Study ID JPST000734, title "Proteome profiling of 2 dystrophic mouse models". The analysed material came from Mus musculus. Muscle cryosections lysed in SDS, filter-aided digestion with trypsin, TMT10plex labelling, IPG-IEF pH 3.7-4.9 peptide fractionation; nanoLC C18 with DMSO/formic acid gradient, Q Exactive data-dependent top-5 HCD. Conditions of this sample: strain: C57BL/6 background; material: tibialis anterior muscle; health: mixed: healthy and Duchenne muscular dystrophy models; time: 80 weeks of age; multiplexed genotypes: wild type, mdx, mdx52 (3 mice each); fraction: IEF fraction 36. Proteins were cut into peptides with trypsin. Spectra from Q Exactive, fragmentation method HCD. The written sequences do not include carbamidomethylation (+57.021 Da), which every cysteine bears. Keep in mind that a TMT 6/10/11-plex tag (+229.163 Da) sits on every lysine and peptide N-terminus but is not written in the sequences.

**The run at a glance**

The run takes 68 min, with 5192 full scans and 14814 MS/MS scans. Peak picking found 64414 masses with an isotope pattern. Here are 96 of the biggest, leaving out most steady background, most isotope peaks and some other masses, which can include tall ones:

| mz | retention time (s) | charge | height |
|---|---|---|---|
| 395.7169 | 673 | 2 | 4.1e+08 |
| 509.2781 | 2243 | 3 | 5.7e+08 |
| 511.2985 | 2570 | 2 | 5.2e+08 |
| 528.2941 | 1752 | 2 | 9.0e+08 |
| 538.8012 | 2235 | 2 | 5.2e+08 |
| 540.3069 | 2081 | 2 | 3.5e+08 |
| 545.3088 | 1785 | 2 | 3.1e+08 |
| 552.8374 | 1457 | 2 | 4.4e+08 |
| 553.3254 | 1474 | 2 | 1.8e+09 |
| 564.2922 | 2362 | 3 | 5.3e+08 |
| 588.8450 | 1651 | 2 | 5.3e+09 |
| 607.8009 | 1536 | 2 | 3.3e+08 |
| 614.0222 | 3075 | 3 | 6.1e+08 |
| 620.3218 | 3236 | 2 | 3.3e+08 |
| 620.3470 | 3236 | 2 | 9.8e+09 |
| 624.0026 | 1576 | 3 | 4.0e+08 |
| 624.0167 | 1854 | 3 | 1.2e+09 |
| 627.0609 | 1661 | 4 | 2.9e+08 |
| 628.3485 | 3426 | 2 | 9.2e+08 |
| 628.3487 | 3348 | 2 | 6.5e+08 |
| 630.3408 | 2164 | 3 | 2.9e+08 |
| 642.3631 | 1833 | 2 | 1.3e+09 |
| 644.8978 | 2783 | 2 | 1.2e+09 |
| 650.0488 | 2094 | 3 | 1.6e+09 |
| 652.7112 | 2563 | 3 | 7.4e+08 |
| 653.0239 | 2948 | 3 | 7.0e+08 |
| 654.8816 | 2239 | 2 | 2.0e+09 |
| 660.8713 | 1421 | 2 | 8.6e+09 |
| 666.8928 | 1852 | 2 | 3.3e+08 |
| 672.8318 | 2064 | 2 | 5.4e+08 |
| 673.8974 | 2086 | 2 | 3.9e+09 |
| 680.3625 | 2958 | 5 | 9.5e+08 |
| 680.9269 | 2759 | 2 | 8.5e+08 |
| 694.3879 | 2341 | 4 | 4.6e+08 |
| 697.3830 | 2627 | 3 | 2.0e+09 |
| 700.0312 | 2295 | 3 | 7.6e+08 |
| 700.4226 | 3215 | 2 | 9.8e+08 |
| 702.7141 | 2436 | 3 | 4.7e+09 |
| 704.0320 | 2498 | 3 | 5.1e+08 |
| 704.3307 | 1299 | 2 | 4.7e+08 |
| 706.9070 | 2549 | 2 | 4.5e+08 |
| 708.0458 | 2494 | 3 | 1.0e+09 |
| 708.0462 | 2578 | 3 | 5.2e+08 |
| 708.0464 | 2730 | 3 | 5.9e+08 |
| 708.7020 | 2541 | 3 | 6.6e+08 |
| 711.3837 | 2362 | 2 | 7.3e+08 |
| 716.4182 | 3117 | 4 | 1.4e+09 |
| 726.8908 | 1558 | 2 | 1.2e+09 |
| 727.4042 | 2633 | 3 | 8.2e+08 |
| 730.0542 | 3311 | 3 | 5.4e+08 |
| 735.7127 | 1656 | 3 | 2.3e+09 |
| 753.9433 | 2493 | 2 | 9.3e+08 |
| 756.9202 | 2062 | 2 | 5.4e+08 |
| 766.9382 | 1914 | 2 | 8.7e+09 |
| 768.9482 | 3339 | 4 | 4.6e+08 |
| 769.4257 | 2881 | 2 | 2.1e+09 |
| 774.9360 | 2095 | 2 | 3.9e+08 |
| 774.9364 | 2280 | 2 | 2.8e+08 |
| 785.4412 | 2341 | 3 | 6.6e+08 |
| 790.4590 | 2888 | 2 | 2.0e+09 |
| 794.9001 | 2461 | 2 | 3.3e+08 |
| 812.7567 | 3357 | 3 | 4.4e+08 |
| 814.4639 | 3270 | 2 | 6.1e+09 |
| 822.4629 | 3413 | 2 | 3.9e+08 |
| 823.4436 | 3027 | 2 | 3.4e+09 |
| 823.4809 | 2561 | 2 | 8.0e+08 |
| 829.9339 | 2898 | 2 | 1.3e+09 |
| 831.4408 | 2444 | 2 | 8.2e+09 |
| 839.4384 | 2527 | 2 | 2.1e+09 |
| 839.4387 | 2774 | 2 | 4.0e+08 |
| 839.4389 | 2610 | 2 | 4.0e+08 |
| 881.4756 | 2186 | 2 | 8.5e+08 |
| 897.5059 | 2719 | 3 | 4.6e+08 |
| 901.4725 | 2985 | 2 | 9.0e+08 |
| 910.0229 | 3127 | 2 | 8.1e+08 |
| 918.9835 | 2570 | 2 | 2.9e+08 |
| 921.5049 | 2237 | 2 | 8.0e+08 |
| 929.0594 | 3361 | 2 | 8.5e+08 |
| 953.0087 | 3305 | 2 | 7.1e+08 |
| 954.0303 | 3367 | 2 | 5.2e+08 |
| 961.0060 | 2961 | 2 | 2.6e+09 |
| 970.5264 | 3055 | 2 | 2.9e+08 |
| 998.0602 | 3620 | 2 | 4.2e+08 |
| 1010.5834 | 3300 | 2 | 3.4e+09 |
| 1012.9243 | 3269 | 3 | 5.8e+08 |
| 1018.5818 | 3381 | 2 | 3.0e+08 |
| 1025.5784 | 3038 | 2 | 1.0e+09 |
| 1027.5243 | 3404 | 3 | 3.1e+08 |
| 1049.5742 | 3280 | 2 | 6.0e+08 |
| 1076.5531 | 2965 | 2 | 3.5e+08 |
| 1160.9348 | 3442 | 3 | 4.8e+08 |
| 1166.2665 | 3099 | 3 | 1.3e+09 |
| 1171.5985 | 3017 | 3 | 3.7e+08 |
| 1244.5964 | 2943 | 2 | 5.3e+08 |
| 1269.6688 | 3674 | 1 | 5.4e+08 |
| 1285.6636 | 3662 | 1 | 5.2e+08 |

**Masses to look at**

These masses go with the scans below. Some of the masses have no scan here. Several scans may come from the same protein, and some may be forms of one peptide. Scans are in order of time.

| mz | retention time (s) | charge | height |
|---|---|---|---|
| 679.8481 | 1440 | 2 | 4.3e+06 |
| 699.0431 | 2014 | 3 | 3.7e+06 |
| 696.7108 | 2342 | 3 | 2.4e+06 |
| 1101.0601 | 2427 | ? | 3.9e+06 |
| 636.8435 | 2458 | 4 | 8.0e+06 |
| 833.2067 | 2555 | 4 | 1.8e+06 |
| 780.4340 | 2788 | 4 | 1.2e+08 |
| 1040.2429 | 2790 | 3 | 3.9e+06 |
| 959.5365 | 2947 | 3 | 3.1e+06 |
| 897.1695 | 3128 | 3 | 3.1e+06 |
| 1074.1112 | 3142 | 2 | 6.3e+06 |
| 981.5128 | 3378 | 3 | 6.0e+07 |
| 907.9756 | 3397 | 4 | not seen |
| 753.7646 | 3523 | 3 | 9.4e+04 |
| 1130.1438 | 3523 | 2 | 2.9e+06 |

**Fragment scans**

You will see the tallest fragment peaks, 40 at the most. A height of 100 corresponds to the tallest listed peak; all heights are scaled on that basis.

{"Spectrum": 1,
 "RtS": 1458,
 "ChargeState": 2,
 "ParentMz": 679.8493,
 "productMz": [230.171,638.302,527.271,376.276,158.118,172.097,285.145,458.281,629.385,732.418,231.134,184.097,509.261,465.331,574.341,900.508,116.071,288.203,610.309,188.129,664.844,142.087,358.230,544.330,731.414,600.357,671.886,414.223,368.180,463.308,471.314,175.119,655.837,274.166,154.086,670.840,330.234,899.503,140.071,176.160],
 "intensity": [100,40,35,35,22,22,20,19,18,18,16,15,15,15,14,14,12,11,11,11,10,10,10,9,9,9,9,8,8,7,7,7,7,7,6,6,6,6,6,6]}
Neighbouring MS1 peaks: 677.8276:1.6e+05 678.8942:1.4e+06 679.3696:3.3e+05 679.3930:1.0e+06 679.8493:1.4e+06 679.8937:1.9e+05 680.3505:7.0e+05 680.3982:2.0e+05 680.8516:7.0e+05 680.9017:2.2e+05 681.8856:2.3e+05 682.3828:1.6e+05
What each peak is:
376.276	y1
463.308	y2
358.230	b1
471.314	b2
638.302	b3
574.341	y3-H2O
330.234	a1
610.309	a3
670.840	prec-H2O++
230.171	tag ion
Peptide call: QLEEESK, carrying a calcium ion in place of two protons (+37.947 Da) at an undetermined site, probable, 90%
From: Myosin-4 (Myh4, Q5SX39) (or a close relative)

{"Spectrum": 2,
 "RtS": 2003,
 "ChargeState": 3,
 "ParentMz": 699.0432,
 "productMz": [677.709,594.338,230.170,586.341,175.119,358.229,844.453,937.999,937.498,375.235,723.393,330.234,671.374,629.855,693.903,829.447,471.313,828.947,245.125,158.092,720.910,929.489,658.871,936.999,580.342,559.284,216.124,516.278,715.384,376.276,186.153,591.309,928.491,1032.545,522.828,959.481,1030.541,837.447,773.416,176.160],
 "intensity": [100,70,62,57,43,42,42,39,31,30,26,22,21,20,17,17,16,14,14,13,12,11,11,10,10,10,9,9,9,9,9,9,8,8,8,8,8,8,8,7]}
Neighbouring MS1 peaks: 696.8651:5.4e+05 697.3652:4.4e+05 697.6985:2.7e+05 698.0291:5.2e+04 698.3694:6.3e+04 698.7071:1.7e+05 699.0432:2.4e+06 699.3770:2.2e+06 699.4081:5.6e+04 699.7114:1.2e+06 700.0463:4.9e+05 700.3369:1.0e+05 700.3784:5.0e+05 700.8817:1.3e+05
What each peak is:
175.119	y1
375.235	y3
591.309	y5
358.229	b1
471.313	b2
586.341	b3
715.384	b4
594.338	b6++
629.855	b7++
158.092	y1-NH3
245.125	y2-NH3
773.416	y7-CH4SO
844.453	y8-CH4SO
959.481	y9-CH4SO
330.234	a1
677.709	prec-CH4SO+++
230.170	tag ion
Peptide call: QLDEKDAM(ox)VSQ(deam)LSR, secure, 98%
From: Myosin-4 (Myh4, Q5SX39)

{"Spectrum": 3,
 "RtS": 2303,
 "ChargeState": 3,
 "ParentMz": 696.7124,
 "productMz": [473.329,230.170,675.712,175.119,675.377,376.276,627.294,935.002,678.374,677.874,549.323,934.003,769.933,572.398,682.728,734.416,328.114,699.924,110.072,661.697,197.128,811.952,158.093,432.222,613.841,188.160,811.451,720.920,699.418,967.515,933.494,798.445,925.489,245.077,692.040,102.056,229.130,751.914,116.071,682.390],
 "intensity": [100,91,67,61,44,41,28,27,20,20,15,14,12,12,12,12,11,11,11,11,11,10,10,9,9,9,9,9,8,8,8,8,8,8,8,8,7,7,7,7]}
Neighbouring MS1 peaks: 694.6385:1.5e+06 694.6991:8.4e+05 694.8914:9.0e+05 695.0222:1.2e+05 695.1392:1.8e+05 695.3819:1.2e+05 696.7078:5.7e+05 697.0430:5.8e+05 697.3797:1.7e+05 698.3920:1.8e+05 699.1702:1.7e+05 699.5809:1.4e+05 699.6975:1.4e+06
What each peak is:
175.119	y1
627.294	b4
549.323	b6++
613.841	b7++
677.874	b8++
734.416	b9++
769.933	b10++
158.093	y1-NH3
798.445	y7-CH4SO
675.377	prec-CH4SO+++
102.056	E immonium
230.170	tag ion
675.712	prec-CH4SO+++ M+1
678.374	b8++ M+1
Peptide call: GQDD(-h2o)LKEQLAM(ox)VER, uncertain, 45%; GQD(-h2o)DLKEQLAM(ox)VER, uncertain, 45%
From: Myosin-4 (Myh4, Q5SX39)

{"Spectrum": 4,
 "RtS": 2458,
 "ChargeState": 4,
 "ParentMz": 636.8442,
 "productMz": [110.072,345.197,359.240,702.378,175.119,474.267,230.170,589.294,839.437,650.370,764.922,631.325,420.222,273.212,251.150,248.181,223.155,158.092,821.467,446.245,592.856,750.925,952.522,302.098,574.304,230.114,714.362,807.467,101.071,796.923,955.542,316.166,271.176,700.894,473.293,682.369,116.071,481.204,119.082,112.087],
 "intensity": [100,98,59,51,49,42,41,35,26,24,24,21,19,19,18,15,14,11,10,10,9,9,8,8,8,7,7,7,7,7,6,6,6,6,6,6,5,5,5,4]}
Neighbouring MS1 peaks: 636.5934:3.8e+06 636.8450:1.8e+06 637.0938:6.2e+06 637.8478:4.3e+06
What each peak is:
175.119	y1
359.240	y3
474.267	y4
589.294	y5
702.378	y6
839.437	y7
420.222	y7++
952.522	y8
345.197	b1
446.245	b2
574.304	b3
631.325	b4
682.369	b8++
796.923	b10++
158.092	y1-NH3
271.176	y2-NH3
714.362	b5-CH4SO
223.155	int LH-CO
230.114	int TQ
251.150	int LH
302.098	int DDA
473.293	int KD
481.204	int HLDD
101.071	Q immonium
110.072	H immonium
112.087	R-NH3 immonium
230.170	tag ion
Peptide call: N(deam)TQGM(ox)LKDTQLHLDDALR, secure, 99%
From: Myosin-4 (Myh4, Q5SX39)

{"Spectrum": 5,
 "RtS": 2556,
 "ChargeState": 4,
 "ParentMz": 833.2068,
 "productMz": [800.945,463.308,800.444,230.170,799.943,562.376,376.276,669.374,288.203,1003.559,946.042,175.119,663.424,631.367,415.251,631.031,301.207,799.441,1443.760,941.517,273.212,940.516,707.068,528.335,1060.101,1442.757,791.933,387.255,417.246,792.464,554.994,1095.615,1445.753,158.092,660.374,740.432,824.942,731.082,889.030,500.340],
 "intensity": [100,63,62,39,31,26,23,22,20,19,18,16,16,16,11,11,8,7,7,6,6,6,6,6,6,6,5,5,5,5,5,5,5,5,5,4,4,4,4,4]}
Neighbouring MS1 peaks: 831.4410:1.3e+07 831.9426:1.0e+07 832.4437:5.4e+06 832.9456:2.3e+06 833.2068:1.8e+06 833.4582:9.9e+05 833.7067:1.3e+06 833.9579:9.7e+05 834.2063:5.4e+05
What each peak is:
376.276	y1
463.308	y2
562.376	y3
663.424	y4
792.464	y5
554.994	b8+++
946.042	b10++
631.031	b10+++
1003.559	b11++
669.374	b11+++
1060.101	b12++
707.068	b12+++
1095.615	b13++
230.170	tag ion
631.367	b10+++ M+1
Peptide call: EKSELKMEIDDLASNM(ox)ETVSK, probable, 95%
From: Myosin-4 (Myh4, Q5SX39)

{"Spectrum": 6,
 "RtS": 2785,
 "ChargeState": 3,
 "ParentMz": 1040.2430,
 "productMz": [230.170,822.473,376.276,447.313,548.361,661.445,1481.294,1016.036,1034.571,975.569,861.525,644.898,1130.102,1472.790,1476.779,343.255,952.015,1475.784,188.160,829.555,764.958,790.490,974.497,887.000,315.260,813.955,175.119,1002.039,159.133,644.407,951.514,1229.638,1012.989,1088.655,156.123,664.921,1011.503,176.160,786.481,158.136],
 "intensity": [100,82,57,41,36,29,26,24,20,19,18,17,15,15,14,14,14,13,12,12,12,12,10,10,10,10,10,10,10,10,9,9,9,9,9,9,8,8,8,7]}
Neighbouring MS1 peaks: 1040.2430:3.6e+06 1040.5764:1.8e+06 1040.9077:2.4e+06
What each peak is:
376.276	y1
447.313	y2
548.361	y3
661.445	y4
790.490	y5
861.525	y6
975.569	y7
1088.655	y8
1475.784	y11
343.255	b1
829.555	b3
664.921	b7++
764.958	b9++
822.473	b10++
887.000	b11++
951.514	b12++
1016.036	b13++
1229.638	b17++
813.955	b10-NH3++
315.260	a1
1034.571	prec-NH3+++
230.170	tag ion
952.015	b12++ M+1
1476.779	y11 M+1
Peptide call: IKELTERAEDEEEINAELTAK, secure, 99%
From: Myosin-4 (Myh4, Q5SX39)

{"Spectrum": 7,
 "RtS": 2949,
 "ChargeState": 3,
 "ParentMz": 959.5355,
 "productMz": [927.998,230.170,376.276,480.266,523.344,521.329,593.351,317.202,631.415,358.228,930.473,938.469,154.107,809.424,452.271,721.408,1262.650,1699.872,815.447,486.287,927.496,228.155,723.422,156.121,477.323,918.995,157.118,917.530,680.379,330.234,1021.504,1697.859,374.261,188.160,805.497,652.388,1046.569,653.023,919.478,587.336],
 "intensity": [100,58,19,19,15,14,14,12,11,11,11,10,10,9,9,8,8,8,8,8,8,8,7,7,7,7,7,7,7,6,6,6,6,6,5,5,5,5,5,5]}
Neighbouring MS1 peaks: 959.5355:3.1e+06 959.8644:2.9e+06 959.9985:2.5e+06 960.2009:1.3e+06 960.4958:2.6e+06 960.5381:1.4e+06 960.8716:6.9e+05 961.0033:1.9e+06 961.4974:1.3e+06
What each peak is:
376.276	y1
477.323	y2
805.497	y5
631.415	y7++
358.228	b1
486.287	b2
587.336	b3
815.447	b5
930.473	b6
330.234	a1
230.170	tag ion
Peptide call: QQTLDDLQAEEDKVNTLTK, secure, 99%
From: Myosin-4 (Myh4, Q5SX39) (or a close relative)

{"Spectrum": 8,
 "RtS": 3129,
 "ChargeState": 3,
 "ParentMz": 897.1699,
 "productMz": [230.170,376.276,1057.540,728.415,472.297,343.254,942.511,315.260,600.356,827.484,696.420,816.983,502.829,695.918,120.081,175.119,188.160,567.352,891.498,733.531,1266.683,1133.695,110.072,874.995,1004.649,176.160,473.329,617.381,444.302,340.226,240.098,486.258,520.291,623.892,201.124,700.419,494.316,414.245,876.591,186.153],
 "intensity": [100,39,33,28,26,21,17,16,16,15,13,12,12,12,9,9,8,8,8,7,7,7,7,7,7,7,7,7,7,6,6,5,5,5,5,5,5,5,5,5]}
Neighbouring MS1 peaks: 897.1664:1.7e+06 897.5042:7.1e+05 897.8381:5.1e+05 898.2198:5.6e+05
What each peak is:
376.276	y1
733.531	y2
876.591	y3
1004.649	y4
502.829	y4++
1133.695	y5
567.352	y5++
623.892	y6++
695.918	y8++
816.983	y10++
343.254	b1
472.297	b2
600.356	b3
728.415	b4
827.484	b5
942.511	b6
1057.540	b7
494.316	y4-NH3++
315.260	a1
444.302	a2
700.419	a4
891.498	prec-NH3+++
201.124	int SL
230.170	tag ion
696.420	y8++ M+1
Peptide call: LEQQVDDLEGSLEQE(me)KK, probable, 90%
From: Myosin-4 (Myh4, Q5SX39) (or a close relative)

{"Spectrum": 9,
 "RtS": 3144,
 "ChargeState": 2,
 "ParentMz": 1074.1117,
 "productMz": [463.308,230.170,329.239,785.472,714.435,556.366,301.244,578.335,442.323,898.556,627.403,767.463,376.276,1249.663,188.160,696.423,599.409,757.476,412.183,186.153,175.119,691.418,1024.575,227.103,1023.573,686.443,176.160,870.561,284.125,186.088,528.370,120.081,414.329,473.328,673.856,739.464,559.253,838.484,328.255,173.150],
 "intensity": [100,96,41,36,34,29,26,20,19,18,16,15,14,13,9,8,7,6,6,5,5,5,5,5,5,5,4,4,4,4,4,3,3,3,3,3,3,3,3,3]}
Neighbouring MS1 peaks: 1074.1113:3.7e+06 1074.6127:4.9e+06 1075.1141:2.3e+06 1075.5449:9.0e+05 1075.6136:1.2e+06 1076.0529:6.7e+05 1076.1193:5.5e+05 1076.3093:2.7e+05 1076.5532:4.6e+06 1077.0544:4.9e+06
What each peak is:
376.276	y1
463.308	y2
578.335	y3
691.418	y4
838.484	y5
1023.573	y7
1249.663	y9
329.239	b1
442.323	b2
556.366	b3
627.403	b4
714.435	b5
785.472	b6
898.556	b7
696.423	b5-H2O
767.463	b6-H2O
301.244	a1
414.329	a2
528.370	a3
599.409	a4
686.443	a5
757.476	a6
870.561	a7
186.088	int NA
227.103	int PE
284.125	int PEG
412.183	int PEGQ
559.253	int PEGQF
120.081	F immonium
230.170	tag ion
1024.575	y7 M+1
Peptide call: VLNASAIPEGQFIDSK, secure, 99%
From: Myosin-4 (Myh4, Q5SX39) (or a close relative)

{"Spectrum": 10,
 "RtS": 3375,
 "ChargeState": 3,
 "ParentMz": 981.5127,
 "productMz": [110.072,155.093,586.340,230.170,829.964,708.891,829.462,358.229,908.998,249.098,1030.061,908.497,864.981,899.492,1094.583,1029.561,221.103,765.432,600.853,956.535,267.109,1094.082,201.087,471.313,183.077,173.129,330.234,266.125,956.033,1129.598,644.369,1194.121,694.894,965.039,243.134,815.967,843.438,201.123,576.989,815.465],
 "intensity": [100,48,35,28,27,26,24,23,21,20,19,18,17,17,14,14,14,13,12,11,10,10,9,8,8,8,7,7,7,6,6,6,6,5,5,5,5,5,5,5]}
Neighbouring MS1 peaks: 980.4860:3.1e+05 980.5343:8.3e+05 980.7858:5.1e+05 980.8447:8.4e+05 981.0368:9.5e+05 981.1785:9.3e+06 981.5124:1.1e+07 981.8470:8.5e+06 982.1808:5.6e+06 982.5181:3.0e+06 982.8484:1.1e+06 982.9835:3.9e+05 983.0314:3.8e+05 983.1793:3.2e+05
What each peak is:
358.229	b1
471.313	b2
586.340	b3
843.438	b5
600.853	b6++
644.369	b7++
708.891	b8++
765.432	b9++
829.462	b10++
864.981	b11++
908.497	b12++
965.039	b13++
1029.561	b14++
1094.082	b15++
1129.598	b16++
1194.121	b17++
267.109	y2-H2O
899.492	b12-H2O++
956.033	b13-H2O++
330.234	a1
173.129	int SL-CO
183.077	int EA-H2O
201.087	int EA
201.123	int SL
243.134	int EL
110.072	H immonium
230.170	tag ion
829.964	b10++ M+1
908.998	b12++ M+1
956.535	b13-H2O++ M+1
1030.061	b14++ M+1
1094.583	b15++ M+1
Peptide call: QIDQEKSELQASLEEAEASLEH, probable, 90%
From: Myosin-4 (Myh4, Q5SX39)

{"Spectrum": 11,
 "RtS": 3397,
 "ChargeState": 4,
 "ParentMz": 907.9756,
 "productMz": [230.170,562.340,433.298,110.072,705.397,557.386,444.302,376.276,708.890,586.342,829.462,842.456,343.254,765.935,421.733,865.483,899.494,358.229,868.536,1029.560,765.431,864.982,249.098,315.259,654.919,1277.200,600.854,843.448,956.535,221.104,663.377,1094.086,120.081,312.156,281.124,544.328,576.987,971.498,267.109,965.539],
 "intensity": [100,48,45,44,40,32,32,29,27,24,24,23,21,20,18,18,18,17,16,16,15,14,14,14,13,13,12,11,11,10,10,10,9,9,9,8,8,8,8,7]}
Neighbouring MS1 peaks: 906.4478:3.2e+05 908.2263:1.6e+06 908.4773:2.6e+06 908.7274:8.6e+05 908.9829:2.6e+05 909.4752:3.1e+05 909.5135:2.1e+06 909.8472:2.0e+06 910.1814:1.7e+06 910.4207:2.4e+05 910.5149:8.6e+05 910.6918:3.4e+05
Relative to scan 10, this peptide measures about 686.36 Da heavier. Recurring here: that scan's b5, b6++, b8++, b9++, b10++, b11++, b14++ and b15++.
What each peak is:
376.276	y1
433.298	y2
562.340	y3
705.397	y4
842.456	y5
421.733	y5++
971.498	y6
358.229	b1
586.342	b3
843.448	b5
600.854	b6++
708.890	b8++
765.431	b9++
829.462	b10++
864.982	b11++
1029.560	b14++
1094.086	b15++
544.328	y3-H2O
899.494	b12-H2O++
956.535	b13-NH3++
249.098	int EH-H2O
267.109	int EH
281.124	int HE(me)
110.072	H immonium
230.170	tag ion
765.935	b9++ M+1
865.483	b11++ M+1
Peptide call: QIDQEKSELQASLEEAEASLEHE(me)EGK, probable, 90%
From: Myosin-4 (Myh4, Q5SX39)

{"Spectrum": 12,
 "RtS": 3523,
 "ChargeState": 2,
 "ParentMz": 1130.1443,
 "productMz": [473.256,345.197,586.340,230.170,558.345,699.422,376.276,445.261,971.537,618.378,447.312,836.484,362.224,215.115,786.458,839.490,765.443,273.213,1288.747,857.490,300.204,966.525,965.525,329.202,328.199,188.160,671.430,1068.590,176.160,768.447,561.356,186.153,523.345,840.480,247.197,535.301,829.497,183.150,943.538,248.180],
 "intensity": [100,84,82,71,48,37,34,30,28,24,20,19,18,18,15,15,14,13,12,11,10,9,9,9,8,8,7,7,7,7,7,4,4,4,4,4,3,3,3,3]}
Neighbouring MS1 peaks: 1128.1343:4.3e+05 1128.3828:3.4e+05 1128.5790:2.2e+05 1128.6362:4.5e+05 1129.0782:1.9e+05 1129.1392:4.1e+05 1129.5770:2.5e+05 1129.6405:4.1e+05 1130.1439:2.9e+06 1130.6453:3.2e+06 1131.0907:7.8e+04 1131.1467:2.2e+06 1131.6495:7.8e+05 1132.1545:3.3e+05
What each peak is:
376.276	y1
447.312	y2
561.356	y3
618.378	y4
765.443	y5
836.484	y6
965.525	y7
1288.747	y10
345.197	b1
473.256	b2
586.340	b3
699.422	b4
786.458	b5
857.490	b6
971.537	b7
1068.590	b8
768.447	b5-H2O
839.490	b6-H2O
445.261	a2
558.345	a3
671.430	a4
829.497	a6
943.538	a7
230.170	tag ion
966.525	y7 M+1
Peptide call: DQIISANPLLEAFGNAK, secure, 99%
From: Myosin-4 (Myh4, Q5SX39) (or a close relative)

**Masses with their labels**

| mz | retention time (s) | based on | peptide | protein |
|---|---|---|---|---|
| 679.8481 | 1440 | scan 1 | QLEEESK plus a calcium ion in place of two protons (+37.947 Da), site not determined | Myh4 (or a close relative) |
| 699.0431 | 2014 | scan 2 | QLDEKDAM(ox)VSQ(deam)LSR | Myh4 |
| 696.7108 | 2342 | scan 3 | GQDD(-h2o)LKEQLAM(ox)VER (site uncertain) | Myh4 |
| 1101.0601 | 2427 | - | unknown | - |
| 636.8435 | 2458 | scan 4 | N(deam)TQGM(ox)LKDTQLHLDDALR | Myh4 |
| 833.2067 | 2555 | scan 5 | EKSELKMEIDDLASNM(ox)ETVSK | Myh4 |
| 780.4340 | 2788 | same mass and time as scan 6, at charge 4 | IKELTERAEDEEEINAELTAK | Myh4 |
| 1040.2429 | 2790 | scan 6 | IKELTERAEDEEEINAELTAK | Myh4 |
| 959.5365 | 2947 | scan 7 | QQTLDDLQAEEDKVNTLTK | Myh4 (or a close relative) |
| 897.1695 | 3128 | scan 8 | LEQQVDDLEGSLEQE(me)KK | Myh4 (or a close relative) |
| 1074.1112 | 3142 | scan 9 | VLNASAIPEGQFIDSK | Myh4 (or a close relative) |
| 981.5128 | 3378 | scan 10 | QIDQEKSELQASLEEAEASLEH | Myh4 |
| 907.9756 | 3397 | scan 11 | QIDQEKSELQASLEEAEASLEHE(me)EGK | Myh4 |
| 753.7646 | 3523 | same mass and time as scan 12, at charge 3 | DQIISANPLLEAFGNAK | Myh4 (or a close relative) |
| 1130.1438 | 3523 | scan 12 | DQIISANPLLEAFGNAK | Myh4 (or a close relative) |

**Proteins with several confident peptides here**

- Scans 1, 2, 3, 4, 5, 6, 7, 8, 9, 10, 11 and 12: 12 peptides of Myosin-4 (Myh4, Q5SX39). These scans cover residues 221-237, 728-743, 923-943, 1008-1026, 1031-1047, 1224-1244, 1294-1307, 1322-1328, 1536-1561 and 1649-1680 of its 1939 residues. 5 of the peptides could also come from a close relative.